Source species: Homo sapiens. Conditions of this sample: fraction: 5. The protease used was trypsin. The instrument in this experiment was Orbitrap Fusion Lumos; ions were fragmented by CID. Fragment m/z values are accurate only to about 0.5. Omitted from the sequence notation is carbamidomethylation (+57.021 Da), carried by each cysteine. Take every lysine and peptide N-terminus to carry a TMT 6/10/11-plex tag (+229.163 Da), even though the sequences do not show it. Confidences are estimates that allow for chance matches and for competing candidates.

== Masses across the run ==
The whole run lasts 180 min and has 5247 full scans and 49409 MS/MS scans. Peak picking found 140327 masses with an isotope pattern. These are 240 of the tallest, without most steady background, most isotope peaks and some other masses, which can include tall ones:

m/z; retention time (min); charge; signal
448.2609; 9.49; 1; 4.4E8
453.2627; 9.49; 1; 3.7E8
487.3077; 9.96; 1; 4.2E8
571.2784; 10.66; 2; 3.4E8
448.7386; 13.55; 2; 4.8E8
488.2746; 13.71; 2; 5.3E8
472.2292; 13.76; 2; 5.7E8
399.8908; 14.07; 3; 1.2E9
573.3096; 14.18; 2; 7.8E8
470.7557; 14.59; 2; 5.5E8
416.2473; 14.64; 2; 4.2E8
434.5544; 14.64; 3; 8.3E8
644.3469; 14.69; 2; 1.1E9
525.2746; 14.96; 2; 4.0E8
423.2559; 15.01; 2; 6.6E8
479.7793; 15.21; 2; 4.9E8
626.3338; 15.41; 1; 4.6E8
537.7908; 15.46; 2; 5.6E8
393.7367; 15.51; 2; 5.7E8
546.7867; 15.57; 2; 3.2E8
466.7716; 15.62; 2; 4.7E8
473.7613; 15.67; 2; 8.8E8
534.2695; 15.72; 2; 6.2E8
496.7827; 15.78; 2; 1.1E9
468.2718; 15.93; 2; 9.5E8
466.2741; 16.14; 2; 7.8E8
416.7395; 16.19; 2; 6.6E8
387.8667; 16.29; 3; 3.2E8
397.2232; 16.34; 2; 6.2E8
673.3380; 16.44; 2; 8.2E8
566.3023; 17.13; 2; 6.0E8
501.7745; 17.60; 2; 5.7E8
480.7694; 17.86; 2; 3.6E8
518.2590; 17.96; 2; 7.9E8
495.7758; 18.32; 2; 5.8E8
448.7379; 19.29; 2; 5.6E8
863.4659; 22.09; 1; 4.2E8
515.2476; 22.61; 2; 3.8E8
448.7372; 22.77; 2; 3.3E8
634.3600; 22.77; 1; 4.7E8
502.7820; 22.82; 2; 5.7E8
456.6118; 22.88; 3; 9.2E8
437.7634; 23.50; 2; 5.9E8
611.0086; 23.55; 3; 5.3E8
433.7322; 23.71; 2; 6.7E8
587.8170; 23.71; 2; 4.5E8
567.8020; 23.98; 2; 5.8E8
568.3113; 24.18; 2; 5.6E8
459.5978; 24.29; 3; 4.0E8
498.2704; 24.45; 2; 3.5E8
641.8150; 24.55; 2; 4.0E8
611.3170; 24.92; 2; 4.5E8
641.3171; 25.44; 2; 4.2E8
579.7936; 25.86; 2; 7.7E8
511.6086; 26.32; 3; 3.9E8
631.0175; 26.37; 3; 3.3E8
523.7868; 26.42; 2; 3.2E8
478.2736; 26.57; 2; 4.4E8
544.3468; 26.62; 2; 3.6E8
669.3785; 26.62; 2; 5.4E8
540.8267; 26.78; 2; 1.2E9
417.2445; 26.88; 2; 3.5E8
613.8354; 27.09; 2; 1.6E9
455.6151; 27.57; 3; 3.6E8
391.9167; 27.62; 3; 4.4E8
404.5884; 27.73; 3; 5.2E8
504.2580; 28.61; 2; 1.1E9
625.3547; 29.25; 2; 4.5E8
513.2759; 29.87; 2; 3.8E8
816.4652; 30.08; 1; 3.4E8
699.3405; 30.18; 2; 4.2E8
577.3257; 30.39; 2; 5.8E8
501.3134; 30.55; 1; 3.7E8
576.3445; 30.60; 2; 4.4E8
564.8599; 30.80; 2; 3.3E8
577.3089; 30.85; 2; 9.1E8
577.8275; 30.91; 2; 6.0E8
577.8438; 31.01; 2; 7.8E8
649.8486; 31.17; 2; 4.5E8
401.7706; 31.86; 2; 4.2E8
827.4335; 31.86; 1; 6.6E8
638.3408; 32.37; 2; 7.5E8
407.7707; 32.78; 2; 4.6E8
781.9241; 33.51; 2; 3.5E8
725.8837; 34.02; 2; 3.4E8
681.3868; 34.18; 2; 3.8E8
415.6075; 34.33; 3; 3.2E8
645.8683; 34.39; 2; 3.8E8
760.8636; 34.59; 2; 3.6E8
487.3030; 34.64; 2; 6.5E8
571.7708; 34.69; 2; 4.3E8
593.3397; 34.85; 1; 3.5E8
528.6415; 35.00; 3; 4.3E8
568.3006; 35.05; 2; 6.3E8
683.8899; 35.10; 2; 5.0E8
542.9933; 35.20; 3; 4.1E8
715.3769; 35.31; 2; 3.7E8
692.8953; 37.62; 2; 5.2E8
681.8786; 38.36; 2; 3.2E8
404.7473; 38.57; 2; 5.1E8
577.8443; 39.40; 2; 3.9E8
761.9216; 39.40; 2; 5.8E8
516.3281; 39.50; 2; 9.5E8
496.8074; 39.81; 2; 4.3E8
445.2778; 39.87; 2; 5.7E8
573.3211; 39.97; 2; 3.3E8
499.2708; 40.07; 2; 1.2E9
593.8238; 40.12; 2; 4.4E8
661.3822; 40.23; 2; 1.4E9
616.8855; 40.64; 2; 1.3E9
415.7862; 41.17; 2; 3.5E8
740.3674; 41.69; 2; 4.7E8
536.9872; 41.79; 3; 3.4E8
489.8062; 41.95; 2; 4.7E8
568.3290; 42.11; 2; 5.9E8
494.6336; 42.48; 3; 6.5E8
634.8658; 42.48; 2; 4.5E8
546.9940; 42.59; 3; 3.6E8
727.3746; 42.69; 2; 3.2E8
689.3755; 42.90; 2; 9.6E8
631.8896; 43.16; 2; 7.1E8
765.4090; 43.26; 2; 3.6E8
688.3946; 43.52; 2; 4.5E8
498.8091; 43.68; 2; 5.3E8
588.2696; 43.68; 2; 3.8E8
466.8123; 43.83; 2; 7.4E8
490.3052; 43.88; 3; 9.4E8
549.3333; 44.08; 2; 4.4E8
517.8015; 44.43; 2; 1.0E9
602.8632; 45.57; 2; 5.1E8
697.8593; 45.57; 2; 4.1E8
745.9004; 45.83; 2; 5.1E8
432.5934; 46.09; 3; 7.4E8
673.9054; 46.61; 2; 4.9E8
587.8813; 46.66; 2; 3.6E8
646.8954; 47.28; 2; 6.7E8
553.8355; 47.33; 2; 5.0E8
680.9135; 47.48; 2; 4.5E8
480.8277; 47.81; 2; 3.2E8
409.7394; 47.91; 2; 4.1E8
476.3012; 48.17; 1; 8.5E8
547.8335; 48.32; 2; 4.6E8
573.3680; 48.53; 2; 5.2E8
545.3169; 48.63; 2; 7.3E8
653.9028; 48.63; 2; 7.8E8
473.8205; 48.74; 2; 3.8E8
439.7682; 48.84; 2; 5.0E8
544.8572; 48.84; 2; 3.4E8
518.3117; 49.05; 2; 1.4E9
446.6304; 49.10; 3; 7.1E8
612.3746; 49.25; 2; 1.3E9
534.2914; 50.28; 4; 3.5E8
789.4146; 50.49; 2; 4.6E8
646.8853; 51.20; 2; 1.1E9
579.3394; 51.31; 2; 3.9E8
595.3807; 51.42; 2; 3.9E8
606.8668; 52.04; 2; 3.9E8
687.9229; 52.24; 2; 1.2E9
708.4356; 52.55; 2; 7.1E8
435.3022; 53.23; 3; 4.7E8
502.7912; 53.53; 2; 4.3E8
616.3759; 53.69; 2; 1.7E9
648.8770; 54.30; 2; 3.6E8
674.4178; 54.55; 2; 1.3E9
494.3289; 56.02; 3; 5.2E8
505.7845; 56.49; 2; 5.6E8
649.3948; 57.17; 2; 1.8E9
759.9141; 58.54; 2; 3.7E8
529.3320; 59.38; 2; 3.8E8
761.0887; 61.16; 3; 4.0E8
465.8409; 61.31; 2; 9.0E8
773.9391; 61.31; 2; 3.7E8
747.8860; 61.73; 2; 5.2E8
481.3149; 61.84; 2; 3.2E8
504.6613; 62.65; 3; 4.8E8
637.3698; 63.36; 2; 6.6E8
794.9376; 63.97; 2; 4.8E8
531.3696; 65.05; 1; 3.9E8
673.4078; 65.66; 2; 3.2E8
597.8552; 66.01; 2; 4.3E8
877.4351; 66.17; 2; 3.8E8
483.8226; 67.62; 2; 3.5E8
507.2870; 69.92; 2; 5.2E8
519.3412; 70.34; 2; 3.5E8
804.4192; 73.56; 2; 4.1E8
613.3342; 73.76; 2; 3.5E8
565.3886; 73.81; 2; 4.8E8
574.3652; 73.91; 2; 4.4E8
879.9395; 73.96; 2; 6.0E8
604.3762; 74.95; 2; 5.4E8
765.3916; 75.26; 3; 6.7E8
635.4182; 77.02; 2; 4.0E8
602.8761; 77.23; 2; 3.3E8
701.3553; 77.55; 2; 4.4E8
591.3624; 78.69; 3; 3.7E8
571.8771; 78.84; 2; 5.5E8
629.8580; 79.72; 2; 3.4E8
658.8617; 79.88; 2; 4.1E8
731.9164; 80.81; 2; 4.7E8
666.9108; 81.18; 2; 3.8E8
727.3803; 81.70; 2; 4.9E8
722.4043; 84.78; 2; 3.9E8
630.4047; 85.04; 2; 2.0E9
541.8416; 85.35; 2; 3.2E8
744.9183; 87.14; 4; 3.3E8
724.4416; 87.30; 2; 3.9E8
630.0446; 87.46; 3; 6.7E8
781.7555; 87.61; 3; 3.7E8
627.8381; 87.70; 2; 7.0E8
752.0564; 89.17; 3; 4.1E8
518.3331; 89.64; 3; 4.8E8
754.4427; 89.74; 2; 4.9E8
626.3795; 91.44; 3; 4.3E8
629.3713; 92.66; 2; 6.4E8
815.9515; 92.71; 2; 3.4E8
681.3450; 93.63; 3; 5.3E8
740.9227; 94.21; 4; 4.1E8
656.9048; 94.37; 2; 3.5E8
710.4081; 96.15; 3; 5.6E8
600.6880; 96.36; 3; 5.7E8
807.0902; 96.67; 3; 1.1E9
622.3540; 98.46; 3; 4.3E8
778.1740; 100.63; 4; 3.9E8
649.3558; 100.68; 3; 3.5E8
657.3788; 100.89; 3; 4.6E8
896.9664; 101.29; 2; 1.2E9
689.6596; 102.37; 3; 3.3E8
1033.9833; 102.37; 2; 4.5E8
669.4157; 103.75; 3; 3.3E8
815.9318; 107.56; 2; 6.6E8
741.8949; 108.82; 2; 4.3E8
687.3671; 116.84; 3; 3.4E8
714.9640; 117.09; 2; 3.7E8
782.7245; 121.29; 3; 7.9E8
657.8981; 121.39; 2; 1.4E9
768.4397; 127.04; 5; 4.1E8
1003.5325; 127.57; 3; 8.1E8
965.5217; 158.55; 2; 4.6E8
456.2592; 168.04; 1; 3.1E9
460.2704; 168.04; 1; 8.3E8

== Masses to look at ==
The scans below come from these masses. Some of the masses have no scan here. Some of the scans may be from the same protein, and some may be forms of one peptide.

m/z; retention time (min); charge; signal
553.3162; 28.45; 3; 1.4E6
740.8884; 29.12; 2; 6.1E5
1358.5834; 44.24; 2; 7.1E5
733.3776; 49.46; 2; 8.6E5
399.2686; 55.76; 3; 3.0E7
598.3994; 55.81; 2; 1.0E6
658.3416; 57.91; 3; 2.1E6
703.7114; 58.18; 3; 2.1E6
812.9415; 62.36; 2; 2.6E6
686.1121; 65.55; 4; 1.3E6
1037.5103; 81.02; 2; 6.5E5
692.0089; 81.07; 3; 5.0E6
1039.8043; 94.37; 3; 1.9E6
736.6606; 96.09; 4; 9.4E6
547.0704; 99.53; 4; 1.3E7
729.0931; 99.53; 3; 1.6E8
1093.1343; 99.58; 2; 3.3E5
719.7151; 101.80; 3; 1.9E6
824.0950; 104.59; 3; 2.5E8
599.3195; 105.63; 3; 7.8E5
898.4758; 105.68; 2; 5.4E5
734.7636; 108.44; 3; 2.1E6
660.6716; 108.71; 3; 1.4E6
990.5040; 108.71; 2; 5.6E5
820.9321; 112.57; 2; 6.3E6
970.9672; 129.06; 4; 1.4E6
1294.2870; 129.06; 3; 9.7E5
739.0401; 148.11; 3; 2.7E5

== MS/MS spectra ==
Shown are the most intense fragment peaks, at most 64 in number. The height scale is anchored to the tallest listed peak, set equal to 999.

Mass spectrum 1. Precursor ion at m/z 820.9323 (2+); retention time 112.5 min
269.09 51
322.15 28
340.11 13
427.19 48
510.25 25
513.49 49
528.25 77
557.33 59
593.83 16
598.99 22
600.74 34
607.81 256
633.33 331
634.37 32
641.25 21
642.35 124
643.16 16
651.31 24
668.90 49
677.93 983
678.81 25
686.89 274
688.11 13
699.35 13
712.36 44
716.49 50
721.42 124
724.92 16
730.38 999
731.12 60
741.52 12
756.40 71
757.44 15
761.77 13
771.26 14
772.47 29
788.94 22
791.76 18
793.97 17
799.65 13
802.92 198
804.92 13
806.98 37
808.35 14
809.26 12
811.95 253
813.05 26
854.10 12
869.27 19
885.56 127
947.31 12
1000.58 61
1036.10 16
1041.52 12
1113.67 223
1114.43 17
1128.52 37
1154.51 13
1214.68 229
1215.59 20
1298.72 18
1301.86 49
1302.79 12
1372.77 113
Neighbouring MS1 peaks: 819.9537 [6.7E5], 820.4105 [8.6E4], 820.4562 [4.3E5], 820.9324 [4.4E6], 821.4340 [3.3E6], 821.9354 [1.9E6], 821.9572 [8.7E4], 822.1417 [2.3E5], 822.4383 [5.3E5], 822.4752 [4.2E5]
Peptide: LGISGDIDLTSASY
Probability: 99%
Protein: Galectin-3 (LGALS3, P17931)
Identified fragments: precursor-H2O++ 811.95, b_10 1214.68, b_9 1113.67, b_7 885.56, b_12 1372.77, y_5 528.25, y_7 756.40, b_8 1000.58, y_2 269.09, b_3 513.49, b_11 1301.86, y_4 427.19, y_11 1128.52, b_6 772.47, y_3-H2O 322.15, y_5-H2O 510.25, y_6 641.25, b_10 M+1 1215.59, y_7 M+1 757.44, b_11 M+1 1302.79

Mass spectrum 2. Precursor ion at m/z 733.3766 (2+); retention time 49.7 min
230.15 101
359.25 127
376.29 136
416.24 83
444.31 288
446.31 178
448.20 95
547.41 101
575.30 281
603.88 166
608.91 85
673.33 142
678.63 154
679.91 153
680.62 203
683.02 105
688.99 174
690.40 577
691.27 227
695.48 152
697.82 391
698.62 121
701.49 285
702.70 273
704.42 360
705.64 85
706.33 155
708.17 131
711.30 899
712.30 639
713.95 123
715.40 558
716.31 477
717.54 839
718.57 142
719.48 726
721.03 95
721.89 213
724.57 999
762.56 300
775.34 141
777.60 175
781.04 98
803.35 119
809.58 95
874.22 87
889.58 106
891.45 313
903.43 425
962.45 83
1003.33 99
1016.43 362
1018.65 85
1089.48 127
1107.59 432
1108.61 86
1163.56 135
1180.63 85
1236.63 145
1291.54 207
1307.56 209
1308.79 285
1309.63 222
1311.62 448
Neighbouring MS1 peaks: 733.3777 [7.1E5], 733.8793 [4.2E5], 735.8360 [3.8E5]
Peptide: ESEEAQIFQR
Probability: 99%
Protein: Caspase recruitment domain-containing protein 6 (CARD6, Q9BX69)
Identified fragments: precursor-H2O++ 724.57, y_9 1107.59, b_6 903.43, b_7 1016.43, b_4 704.42, y_7 891.45, y_6 762.56, b_3 575.30, b_9 1291.54, b_2 446.31, b_5 775.34, b_8 1163.56, y_9-H2O 1089.48, b_1 359.25, a_3 547.41, y_9 M+1 1108.61

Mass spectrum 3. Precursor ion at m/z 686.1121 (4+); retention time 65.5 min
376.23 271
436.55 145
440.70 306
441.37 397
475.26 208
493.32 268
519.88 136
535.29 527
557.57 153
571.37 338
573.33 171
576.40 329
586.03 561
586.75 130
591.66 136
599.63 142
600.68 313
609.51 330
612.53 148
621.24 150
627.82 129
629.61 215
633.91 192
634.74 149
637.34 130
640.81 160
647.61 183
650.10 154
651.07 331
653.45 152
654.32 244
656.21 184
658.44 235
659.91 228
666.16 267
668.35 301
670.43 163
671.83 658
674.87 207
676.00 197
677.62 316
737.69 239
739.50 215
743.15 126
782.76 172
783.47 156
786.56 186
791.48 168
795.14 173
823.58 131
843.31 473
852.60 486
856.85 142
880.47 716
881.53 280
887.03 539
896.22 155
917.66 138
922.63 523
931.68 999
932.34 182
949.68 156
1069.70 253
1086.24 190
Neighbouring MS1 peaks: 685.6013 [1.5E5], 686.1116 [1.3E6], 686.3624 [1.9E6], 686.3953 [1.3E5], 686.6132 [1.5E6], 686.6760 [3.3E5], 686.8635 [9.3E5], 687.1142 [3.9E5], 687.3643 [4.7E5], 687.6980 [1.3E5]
Peptide: IKGDIGQSTDDDSAPLVHCVR
Probability: 99%
Protein: Huntingtin (HTT, P42858)
Identified fragments: b_14++ 931.68, y_7 880.47, b_7++ 586.03, b_14-H2O++ 922.63, b_12++ 852.60, y_4 571.37, y_7++ 440.70, y_7 M+1 881.53, b_5++ 493.32, b_10++ 737.69, b_8++ 629.61, b_3-H2O 739.50, b_17++ 1086.24, b_11++ 795.14, y_5 670.43, y_6 783.47, b_13++ 896.22, y_9++ 519.88, y_13++ 743.15

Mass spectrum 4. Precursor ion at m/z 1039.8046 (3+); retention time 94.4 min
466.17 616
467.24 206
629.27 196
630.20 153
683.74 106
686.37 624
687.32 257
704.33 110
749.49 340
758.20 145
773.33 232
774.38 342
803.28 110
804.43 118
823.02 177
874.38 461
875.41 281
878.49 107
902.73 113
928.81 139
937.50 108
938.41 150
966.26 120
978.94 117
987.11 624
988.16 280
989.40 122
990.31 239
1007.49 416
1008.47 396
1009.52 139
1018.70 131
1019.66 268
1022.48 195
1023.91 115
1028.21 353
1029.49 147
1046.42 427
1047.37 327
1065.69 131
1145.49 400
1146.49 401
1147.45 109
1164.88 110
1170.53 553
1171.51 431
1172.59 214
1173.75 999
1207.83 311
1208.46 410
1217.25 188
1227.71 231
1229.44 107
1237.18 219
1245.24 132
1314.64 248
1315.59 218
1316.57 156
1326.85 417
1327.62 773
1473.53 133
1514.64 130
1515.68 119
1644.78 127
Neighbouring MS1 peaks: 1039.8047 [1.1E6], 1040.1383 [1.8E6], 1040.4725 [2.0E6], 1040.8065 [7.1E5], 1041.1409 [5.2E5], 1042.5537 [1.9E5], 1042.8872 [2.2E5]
Peptide: QVYEEEYGSSLEDDVVGDTSGYYQR
Probability: 99%
Protein: Annexin A5 (ANXA5, P08758)
Identified fragments: b_15++ 987.11, y_5 686.37, y_3 466.17, b_7 1170.53, y_7 874.38, b_7 M+1 1171.51, y_9 1046.42, b_22++ 1326.85, b_6 1007.49, y_10 1145.49, b_4 749.49, y_9 M+1 1047.37, y_7 M+1 875.41, y_5 M+1 687.32, b_9 1314.64, y_6 773.33, b_9 M+1 1315.59, y_3 M+1 467.24, y_4 629.27, y_9-NH3 1029.49, b_21++ 1245.24, b_11 1514.64, y_8 989.40, b_11 M+1 1515.68, y_16++ 902.73, b_5 878.49

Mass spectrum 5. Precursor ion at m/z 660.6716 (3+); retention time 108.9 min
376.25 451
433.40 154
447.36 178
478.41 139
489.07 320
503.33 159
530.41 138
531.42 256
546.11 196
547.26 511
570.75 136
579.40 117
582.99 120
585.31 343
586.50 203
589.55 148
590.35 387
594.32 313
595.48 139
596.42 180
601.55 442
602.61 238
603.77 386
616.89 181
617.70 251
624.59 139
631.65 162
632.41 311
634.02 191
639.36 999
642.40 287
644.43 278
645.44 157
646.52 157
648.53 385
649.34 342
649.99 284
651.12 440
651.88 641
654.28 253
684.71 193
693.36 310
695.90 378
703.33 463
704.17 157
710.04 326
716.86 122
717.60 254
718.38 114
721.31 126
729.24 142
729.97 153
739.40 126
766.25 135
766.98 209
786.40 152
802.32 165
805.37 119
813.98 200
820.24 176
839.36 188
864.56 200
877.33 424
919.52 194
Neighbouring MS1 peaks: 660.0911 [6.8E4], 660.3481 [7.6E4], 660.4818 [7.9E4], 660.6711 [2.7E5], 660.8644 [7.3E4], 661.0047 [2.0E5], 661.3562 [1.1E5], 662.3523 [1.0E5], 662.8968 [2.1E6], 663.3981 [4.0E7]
Peptide: FTQEEWNLLSEAQR
Probability: 90%
Protein: Zinc finger protein 552 (ZNF552, Q9H707) (or a close relative)
Identified fragments: b_8++ 639.36, y_6 703.33, y_5 590.35, b_9++ 695.90, b_5 864.56, b_12++ 839.36, y_13++ 802.32, y_4 503.33, y_6 M+1 704.17, b_2 478.41, b_10++ 739.40, b_7++ 582.99

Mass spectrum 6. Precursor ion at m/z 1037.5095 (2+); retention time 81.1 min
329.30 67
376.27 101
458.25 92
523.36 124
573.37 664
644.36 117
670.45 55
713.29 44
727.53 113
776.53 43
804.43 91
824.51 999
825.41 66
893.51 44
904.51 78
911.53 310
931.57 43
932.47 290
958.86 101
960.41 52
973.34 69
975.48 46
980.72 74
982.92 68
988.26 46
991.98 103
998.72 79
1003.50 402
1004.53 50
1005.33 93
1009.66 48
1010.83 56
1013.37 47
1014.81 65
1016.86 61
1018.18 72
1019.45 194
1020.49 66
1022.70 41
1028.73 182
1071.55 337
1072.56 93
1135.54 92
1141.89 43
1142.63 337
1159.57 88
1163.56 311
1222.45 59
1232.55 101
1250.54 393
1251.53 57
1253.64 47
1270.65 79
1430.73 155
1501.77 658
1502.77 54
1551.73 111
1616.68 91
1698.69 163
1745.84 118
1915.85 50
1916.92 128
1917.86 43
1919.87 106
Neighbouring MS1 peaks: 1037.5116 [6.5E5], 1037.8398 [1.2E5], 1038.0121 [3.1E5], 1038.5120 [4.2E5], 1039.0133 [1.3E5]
Peptide: VEDACQACSPGFFK
Probability: 99%
Protein: Ephrin type-A receptor 2 (EPHA2, P29317)
Identified fragments: y_5 824.51, b_3 573.37, y_11 1501.77, b_7 1003.50, b_9 1250.54, y_7 1071.55, y_8 1142.63, b_8 1163.56, y_6 911.53, b_6 932.47, precursor-H2O++ 1028.73, b_13 1698.69, y_10 1430.73, y_2 523.36, y_13 1745.84, b_4 644.36, y_4 727.53, b_12 1551.73, y_1 376.27, b_9-H2O 1232.55, y_7 M+1 1072.56, b_2 458.25, a_8 1135.54, y_12 1616.68, b_5 804.43, y_9 1270.65, a_6 904.51, b_1 329.30, y_5 M+1 825.41, b_9 M+1 1251.53, y_3 670.45, y_11 M+1 1502.77, b_7 M+1 1004.53, y_9-NH3 1253.64, a_7 975.48, y_6-H2O 893.51, a_5 776.53

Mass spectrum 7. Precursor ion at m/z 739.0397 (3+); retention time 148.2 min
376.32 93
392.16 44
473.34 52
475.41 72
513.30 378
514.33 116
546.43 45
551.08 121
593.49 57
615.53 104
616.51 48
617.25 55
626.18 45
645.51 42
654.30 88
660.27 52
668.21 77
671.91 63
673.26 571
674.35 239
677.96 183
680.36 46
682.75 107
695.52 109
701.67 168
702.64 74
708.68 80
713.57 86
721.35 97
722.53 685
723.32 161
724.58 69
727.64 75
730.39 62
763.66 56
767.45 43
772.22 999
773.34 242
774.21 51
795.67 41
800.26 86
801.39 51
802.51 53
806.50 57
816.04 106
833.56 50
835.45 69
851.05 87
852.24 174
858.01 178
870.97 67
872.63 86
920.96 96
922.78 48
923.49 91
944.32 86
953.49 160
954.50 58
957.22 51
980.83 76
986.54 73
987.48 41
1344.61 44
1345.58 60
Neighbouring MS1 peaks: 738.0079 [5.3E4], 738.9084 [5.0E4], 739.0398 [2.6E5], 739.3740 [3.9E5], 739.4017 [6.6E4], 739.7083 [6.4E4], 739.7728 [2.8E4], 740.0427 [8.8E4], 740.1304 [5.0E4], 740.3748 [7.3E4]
Peptide: SYLSSWFEDVVCPIQR
Probability: 99%
Protein: Protein Njmu-R1 (C17orf75, Q9HAS0)
Identified fragments: y_6 or b_11++ 772.22, b_10++ 722.53, y_5 673.26, y_4 513.30, y_5 M+1 674.35, b_12++ 852.24, b_6 953.49, y_4 M+1 514.33, b_8++ 615.53, b_10-H2O++ 713.57, y_8 986.54, b_6 M+1 954.50, b_3 593.49, b_4 680.36, b_9 1344.61, b_5 767.45, y_8 M+1 987.48

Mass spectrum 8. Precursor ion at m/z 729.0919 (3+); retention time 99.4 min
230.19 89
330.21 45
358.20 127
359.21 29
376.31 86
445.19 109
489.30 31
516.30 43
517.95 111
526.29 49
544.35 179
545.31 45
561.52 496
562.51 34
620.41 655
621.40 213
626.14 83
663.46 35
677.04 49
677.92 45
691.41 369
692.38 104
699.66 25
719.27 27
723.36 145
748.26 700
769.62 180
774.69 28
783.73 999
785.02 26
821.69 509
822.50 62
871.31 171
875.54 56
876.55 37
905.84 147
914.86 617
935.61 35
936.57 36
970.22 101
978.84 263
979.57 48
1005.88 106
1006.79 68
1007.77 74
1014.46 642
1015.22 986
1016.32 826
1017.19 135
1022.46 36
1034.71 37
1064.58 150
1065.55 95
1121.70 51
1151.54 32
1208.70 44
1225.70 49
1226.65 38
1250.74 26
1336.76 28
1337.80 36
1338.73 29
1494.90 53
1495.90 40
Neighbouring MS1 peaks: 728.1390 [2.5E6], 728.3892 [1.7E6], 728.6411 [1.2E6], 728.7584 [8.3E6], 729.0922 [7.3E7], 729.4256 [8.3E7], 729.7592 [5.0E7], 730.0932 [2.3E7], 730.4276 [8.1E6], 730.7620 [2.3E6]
Peptide: QSVFPFESGKPFK
Probability: 99%
Protein: Galectin-3 (LGALS3, P17931)
Identified fragments: b_10++ 783.73, y_9++ 748.26, y_3 620.41, y_12++ 914.86, y_10++ 821.69, y_6++ 561.52, b_4 691.41, y_3 M+1 621.40, b_3 544.35, y_11++ 871.31, b_7 1064.58, b_12++ or y_12-H2O++ 905.84, precursor-H2O+++ 723.36, b_1 358.20, y_5++ 517.95, b_2 445.19, b_4 M+1 692.38, b_7 M+1 1065.55, y_1 376.31, y_7++ 626.14, y_9 1494.90, y_6 1121.70, b_3-H2O 526.29, a_1 330.21, b_3 M+1 545.31, b_9 1208.70, a_3 516.30, y_9 M+1 1495.90, y_5 1034.71, a_4 663.46, b_6 935.61, b_8 1151.54, y_4++ 489.30, b_1 M+1 359.21, y_7 1250.74, y_8++ 699.66

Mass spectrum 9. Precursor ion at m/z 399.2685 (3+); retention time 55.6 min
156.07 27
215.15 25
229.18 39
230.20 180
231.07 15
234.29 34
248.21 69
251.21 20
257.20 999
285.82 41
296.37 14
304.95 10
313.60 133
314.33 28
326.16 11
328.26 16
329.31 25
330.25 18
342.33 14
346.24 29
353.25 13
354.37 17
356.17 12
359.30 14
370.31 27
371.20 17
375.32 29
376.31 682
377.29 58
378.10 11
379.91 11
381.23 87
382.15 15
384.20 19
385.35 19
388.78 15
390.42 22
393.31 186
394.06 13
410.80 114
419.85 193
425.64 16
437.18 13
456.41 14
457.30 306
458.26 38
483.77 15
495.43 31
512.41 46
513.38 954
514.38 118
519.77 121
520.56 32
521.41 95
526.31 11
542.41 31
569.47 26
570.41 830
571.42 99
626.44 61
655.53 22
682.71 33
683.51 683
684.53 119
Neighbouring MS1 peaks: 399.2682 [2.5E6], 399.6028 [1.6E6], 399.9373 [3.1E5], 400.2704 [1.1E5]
Peptide: VLALGHK
Probability: 99%
Protein: Huntingtin (HTT, P42858)
Identified fragments: y_2++ or b_3++ 257.20, y_2 or b_3 513.38, y_3 570.41, y_4 or b_5 683.51, y_1 376.31, precursor-H2O+++ 393.31, b_4++ 313.60, b_6++ 410.80, y_3 M+1 571.42, b_4 626.44, y_1 M+1 377.29, y_3++ 285.82, b_1 329.31

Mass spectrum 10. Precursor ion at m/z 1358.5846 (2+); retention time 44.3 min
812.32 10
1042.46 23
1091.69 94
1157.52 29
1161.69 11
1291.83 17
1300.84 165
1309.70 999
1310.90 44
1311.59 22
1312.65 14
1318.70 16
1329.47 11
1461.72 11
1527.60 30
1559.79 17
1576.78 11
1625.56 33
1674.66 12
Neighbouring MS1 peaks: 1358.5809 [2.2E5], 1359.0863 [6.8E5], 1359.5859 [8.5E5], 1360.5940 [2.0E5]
Peptide: QKFNDS(ph)EGDDTEETEDYR
Probability: 90%
Protein: Bcl-2-associated transcription factor 1 (BCLAF1, Q9NYF8)
Identified fragments: precursor-H3PO4++ 1309.70, b_5 1091.69, y_13 1625.56, y_13-H3PO4 1527.60, y_9 1157.52, y_8 1042.46, y_11-H2O 1311.59, b_9 1559.79, y_11-H2O M+1 1312.65, b_10 1674.66, b_9-H3PO4 1461.72, b_10-H3PO4 1576.78, y_6 812.32

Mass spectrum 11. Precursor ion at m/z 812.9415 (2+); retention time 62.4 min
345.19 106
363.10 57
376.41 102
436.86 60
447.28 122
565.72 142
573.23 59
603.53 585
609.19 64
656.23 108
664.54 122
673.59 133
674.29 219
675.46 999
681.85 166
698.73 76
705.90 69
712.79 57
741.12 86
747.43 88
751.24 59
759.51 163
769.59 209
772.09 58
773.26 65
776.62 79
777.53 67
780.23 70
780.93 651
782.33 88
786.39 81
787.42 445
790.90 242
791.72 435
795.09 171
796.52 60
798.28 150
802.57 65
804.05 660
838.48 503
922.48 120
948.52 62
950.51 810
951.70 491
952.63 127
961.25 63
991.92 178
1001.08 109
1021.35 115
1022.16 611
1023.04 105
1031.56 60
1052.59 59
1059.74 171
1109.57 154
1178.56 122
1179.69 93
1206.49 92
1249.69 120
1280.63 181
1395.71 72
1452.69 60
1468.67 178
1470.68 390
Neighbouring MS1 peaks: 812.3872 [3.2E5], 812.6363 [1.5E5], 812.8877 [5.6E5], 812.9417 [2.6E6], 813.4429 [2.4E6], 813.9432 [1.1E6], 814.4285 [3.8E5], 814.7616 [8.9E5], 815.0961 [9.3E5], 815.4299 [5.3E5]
Peptide: DGNGTIYPMAK
Probability: 99%
Protein: E3 ubiquitin-protein ligase UBR5 (UBR5, O95071)
Identified fragments: y_4 675.46, b_7 950.51, precursor-H2O++ 804.05, y_9-H2O++ 603.53, y_5 838.48, b_6 787.42, b_5 674.29, y_10 1280.63, y_8 1109.57, y_2 447.28, b_9 1178.56, a_7 922.48, b_10 1249.69, b_5-H2O 656.23, b_1 345.19, y_1 376.41, b_9 M+1 1179.69, y_7 1052.59, b_4 573.23

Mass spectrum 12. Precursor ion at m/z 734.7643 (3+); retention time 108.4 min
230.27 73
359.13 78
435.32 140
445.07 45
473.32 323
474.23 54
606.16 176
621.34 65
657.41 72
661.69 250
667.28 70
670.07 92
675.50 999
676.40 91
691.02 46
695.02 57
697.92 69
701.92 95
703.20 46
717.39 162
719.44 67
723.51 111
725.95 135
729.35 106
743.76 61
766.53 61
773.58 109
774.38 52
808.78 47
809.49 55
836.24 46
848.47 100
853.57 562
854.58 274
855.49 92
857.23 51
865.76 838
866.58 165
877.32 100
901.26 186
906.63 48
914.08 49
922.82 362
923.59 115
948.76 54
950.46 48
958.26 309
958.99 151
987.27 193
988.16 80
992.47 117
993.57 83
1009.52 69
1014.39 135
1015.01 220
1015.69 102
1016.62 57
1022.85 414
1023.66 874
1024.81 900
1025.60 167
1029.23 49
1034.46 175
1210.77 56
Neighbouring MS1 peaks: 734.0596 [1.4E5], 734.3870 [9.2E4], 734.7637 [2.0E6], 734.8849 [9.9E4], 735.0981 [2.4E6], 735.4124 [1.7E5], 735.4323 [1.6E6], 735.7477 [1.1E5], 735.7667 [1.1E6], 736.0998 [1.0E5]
Peptide: ENPFFQKPVALANLR
Probability: 99%
Protein: Caspase recruitment domain-containing protein 6 (CARD6, Q9BX69)
Identified fragments: b_7++ 675.50, y_13++ or b_11++ 865.76, y_8 853.57, y_14++ 922.82, y_4 or b_2 473.32, b_13++ 958.26, y_8 M+1 854.58, b_14++ 1015.01, b_12++ 901.26, y_9++ 606.16, b_4 717.39, b_6 992.47, b_9++ 773.58, y_10++ 670.07, b_6 M+1 993.57, y_6 657.41, y_11++ 743.76, y_9 1210.77

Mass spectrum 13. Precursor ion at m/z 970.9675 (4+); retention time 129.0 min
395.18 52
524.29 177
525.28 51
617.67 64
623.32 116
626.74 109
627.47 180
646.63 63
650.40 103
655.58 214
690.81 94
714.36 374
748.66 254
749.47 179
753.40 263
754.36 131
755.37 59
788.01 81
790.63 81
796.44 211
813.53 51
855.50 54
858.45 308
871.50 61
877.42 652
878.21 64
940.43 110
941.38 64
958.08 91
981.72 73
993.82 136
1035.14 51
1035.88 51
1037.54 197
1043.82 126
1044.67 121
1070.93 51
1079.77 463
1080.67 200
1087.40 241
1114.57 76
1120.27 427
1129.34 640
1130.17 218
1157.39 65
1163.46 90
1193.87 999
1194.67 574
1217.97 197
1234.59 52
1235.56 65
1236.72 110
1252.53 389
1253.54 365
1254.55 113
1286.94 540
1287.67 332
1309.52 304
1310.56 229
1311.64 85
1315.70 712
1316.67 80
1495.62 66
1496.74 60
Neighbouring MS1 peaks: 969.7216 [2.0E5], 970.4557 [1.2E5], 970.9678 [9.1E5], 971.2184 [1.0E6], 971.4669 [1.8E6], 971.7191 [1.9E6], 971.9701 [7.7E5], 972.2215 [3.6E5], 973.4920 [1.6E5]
Peptide: SEVFYPGETVVHGPGEATAVEWGPNTWMVEYGR
Probability: 90%
Protein: Sigma non-opioid intracellular receptor 1 (SIGMAR1, Q99720)
Identified fragments: b_21++ 1193.87, b_20++ 1129.34, b_22++ 1286.94, b_19++ 1079.77, b_20-H2O++ 1120.27, y_10 1252.53, y_10 M+1 1253.54, y_11 1309.52, y_12++ 748.66, y_11 M+1 1310.56, y_11++ 655.58, y_4 524.29, b_17++ 993.82, y_5 623.32, y_7 940.43, y_10++ 626.74, b_16++ 958.08, b_12++ 788.01, y_12 1495.62, y_10-NH3 1235.56, y_7 M+1 941.38, y_12 M+1 1496.74, b_5 855.50, y_10-H2O 1234.59, y_3 395.18, b_18-H2O++ 1035.14, y_4 M+1 525.28

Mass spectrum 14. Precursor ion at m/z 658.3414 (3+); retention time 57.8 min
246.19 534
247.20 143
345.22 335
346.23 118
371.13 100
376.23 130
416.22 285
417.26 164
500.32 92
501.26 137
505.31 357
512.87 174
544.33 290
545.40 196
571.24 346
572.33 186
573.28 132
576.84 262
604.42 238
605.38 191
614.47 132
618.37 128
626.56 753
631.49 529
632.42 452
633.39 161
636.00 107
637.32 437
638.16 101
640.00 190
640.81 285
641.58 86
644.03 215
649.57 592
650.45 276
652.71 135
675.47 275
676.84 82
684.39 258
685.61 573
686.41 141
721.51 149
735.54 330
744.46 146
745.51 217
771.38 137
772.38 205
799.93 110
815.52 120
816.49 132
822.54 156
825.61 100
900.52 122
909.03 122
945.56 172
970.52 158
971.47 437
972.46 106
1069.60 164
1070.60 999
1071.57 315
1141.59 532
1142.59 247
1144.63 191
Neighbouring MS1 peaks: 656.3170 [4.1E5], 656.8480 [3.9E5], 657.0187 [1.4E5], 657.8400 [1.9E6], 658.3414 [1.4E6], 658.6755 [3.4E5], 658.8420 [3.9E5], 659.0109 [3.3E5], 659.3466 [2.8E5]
Peptide: not identified

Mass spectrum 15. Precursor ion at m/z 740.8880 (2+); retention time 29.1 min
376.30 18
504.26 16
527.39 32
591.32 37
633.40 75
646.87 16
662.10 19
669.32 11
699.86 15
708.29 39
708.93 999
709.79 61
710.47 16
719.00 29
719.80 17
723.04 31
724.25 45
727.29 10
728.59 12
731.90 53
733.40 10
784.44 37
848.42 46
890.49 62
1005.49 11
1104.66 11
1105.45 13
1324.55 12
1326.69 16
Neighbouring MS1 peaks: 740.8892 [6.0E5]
Peptide: M(ox)VDAADQEK
Probability: 99%
Protein: ADP-ribosylation factor-like protein 8A (ARL8A, Q96BM9)
Identified fragments: y_3 633.40, y_6 890.49, precursor-H2O++ 731.90, b_6 848.42, b_3 591.32, y_1 376.30, b_5 733.40

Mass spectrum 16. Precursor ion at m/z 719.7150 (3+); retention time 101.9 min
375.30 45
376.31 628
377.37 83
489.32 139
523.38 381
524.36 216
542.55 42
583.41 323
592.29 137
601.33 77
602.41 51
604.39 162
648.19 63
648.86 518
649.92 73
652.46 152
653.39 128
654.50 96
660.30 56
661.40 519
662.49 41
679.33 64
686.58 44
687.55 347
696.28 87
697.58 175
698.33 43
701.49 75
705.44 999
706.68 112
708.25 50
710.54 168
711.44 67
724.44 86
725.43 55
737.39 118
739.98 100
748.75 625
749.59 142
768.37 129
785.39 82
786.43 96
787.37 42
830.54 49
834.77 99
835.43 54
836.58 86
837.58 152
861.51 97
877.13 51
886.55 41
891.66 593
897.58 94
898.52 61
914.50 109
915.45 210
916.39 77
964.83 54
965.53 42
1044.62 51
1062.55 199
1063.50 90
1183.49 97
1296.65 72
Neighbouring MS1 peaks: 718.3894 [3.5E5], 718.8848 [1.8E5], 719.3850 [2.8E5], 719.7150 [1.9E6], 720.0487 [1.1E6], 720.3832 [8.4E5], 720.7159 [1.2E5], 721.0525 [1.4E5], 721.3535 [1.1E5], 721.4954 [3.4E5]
Peptide: EM(ox)ACPYSVLISGDIK
Probability: 99%
Protein: Protein FAM98B (FAM98B, Q52LJ0)
Identified fragments: b_10++ 705.44, y_1 376.31, b_11++ 748.75, b_14++ 891.66, y_4 661.40, b_9++ 648.86, b_8-H2O++ 583.41, y_3 604.39, y_2 489.32, b_8++ 592.29, b_12-H2O++ 768.37, b_4 737.39, b_11-H2O++ 739.98, b_13++ 834.77, b_8 1183.49, y_6 861.51, b_10-H2O++ 696.28, y_1 M+1 377.37, b_9 1296.65

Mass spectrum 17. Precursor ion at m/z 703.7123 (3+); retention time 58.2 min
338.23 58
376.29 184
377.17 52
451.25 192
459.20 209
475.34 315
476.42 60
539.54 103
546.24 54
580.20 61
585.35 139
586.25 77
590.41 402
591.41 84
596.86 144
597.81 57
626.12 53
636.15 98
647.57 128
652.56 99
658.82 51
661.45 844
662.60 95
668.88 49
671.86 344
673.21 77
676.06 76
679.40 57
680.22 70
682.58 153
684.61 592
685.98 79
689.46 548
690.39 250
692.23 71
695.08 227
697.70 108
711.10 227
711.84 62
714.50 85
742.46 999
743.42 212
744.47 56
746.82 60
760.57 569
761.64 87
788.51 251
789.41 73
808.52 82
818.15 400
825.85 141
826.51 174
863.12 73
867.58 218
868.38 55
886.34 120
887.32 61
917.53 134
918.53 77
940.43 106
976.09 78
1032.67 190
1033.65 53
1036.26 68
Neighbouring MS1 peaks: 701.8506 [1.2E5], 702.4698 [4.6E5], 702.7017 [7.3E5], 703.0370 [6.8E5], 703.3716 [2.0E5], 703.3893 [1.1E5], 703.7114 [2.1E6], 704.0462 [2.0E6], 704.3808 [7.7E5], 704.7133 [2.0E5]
Peptide: NDSPVPTHDEVVDVK
Probability: 99%
Protein: Exophilin-5 (EXPH5, Q8NEV8)
Identified fragments: b_5 742.46, b_10++ 661.45, y_10++ 684.61, b_12++ 760.57, y_4 689.46, y_3 590.41, b_13++ 818.15, y_2 475.34, y_5 788.51, y_4 M+1 690.39, b_11++ 711.10, b_14++ 867.58, b_5 M+1 743.42, b_2 459.20, y_7 1032.67, y_1 376.29, b_9++ 596.86, y_13++ 825.85, y_8++ 585.35, y_6 917.53, precursor-H2O+++ 697.70, b_7 940.43, b_8++ 539.54, b_10-H2O++ 652.56, y_9++ 636.15, y_3 M+1 591.41, y_6 M+1 918.53, y_5 M+1 789.41, y_2 M+1 476.42, b_3 546.24, y_7 M+1 1033.65, y_1 M+1 377.17

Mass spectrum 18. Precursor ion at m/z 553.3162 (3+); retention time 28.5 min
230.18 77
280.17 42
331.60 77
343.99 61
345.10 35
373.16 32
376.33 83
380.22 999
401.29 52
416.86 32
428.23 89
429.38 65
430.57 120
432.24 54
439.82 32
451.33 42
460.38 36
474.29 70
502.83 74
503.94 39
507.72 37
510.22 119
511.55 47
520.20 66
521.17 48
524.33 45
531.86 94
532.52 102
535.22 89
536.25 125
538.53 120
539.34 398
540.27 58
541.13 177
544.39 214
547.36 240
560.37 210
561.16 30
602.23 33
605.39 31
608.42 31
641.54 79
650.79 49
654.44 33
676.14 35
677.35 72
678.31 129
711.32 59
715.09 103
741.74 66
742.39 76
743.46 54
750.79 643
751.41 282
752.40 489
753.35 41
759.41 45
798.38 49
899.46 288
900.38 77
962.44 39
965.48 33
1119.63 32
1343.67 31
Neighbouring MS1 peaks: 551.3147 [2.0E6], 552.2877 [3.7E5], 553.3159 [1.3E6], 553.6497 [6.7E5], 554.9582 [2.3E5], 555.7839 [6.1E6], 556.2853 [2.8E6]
Peptide: KGDTSGDYK
Probability: 99%
Protein: Annexin A5 (ANXA5, P08758)
Identified fragments: b_3++ 380.22, y_2 539.34, y_6 899.46, precursor-H2O+++ 547.36, b_7++ 560.37, y_8++ 536.25, b_4++ 430.57, y_1 376.33, y_6 M+1 900.38, b_3-NH3 742.39, b_6++ 502.83, b_5++ 474.29, y_4 711.32, y_2 M+1 540.27, y_5 798.38, b_3 759.41, y_7++ 507.72, y_3 654.44, b_7 1119.63

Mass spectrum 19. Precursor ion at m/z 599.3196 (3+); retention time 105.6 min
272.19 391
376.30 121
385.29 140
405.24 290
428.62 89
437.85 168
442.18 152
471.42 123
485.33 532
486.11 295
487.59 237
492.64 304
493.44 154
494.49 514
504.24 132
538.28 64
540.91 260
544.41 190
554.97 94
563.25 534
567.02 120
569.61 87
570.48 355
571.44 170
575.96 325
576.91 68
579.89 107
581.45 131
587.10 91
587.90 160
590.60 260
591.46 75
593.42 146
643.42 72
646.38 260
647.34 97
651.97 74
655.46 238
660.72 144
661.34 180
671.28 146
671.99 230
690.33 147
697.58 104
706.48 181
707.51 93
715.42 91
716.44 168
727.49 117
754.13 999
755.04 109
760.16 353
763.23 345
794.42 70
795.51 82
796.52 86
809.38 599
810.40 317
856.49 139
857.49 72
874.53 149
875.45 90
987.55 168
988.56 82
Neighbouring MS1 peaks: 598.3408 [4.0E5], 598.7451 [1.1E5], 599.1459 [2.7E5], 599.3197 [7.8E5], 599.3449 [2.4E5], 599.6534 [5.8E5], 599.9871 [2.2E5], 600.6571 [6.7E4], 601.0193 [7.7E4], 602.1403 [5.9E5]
Peptide: VSELDTIYCTLPR
Probability: 99%
Protein: Exophilin-5 (EXPH5, Q8NEV8)
Identified fragments: b_11-H2O++ 754.13, y_6 809.38, b_7-H2O++ 485.33, b_7++ 494.49, y_2 272.19, b_11++ 763.23, b_8++ 575.96, y_6 M+1 810.40, y_6++ 405.24, y_5 646.38, b_10++ 706.48, b_6++ 437.85, b_7 987.55, b_6 874.53, precursor-H2O+++ 593.42, y_3 385.29, y_5 M+1 647.34, b_6 M+1 875.45, b_7 M+1 988.56

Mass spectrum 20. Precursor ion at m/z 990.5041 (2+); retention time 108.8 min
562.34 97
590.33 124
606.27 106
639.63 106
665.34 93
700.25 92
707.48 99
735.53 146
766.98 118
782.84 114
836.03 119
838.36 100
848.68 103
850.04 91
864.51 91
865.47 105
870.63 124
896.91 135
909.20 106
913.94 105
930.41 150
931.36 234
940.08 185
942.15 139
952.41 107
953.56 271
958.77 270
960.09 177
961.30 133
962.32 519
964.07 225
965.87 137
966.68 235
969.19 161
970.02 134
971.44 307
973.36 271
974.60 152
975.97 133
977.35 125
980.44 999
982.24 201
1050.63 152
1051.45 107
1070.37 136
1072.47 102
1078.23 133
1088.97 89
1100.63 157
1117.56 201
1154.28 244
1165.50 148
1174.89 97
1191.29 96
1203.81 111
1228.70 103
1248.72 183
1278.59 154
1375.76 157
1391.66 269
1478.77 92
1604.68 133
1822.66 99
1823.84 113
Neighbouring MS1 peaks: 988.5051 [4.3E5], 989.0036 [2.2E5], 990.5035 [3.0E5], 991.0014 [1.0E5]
Peptide: FTQEEWNLLSEAQR
Probability: 90%
Protein: Zinc finger protein 552 (ZNF552, Q9H707) (or a close relative)
Identified fragments: b_6 1050.63, y_8 930.41, b_4 735.53, y_5 590.33, b_6 M+1 1051.45, b_3 606.27, y_10-NH3 1228.70, a_4 707.48, b_5 864.51

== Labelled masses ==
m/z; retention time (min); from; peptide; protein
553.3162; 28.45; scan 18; KGDTSGDYK; ANXA5
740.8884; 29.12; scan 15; M(ox)VDAADQEK; ARL8A
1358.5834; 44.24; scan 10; QKFNDS(ph)EGDDTEETEDYR; BCLAF1
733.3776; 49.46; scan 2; ESEEAQIFQR; CARD6
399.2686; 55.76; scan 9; VLALGHK; HTT
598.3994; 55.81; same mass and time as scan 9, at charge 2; VLALGHK; HTT
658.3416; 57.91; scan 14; unassigned; -
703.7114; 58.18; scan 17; NDSPVPTHDEVVDVK; EXPH5
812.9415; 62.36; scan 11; DGNGTIYPMAK; UBR5
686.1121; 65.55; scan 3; IKGDIGQSTDDDSAPLVHCVR; HTT
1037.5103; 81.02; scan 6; VEDACQACSPGFFK; EPHA2
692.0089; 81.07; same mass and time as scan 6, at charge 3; VEDACQACSPGFFK; EPHA2
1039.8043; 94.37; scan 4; QVYEEEYGSSLEDDVVGDTSGYYQR; ANXA5
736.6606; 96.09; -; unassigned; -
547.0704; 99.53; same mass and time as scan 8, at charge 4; QSVFPFESGKPFK; LGALS3
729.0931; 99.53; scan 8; QSVFPFESGKPFK; LGALS3
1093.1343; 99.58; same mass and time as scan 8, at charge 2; QSVFPFESGKPFK; LGALS3
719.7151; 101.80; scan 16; EM(ox)ACPYSVLISGDIK; FAM98B
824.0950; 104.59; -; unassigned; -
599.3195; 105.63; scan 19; VSELDTIYCTLPR; EXPH5
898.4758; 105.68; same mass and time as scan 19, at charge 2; VSELDTIYCTLPR; EXPH5
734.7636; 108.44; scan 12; ENPFFQKPVALANLR; CARD6
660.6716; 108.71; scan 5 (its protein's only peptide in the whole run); FTQEEWNLLSEAQR; ZNF552 (or a close relative) (rests on one peptide)
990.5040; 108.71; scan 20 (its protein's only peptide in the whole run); FTQEEWNLLSEAQR; ZNF552 (or a close relative) (rests on one peptide)
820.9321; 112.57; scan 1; LGISGDIDLTSASY; LGALS3
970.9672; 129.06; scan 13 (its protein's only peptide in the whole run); SEVFYPGETVVHGPGEATAVEWGPNTWMVEYGR; SIGMAR1 (rests on one peptide)
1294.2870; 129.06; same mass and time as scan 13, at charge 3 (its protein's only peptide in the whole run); SEVFYPGETVVHGPGEATAVEWGPNTWMVEYGR; SIGMAR1 (rests on one peptide)
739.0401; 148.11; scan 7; SYLSSWFEDVVCPIQR; C17orf75

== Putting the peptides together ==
- Scans 1 and 8: 2 peptides of Galectin-3 (LGALS3, P17931). These scans cover residues 187-199 and 234-247 of its 250 residues.
- Scans 2 and 12: 2 peptides of Caspase recruitment domain-containing protein 6 (CARD6, Q9BX69). These scans cover residues 519-533 and 589-598 of its 1037 residues.
- Scans 3 and 9: 2 peptides of Huntingtin (HTT, P42858). These scans cover residues 666-686 and 2373-2379 of its 3142 residues.
- Scans 4 and 18: 2 peptides of Annexin A5 (ANXA5, P08758). These scans cover residues 127-151 and 301-309 of its 320 residues.
- Scans 17 and 19: 2 peptides of Exophilin-5 (EXPH5, Q8NEV8). These scans cover residues 946-960 and 1012-1024 of its 1989 residues.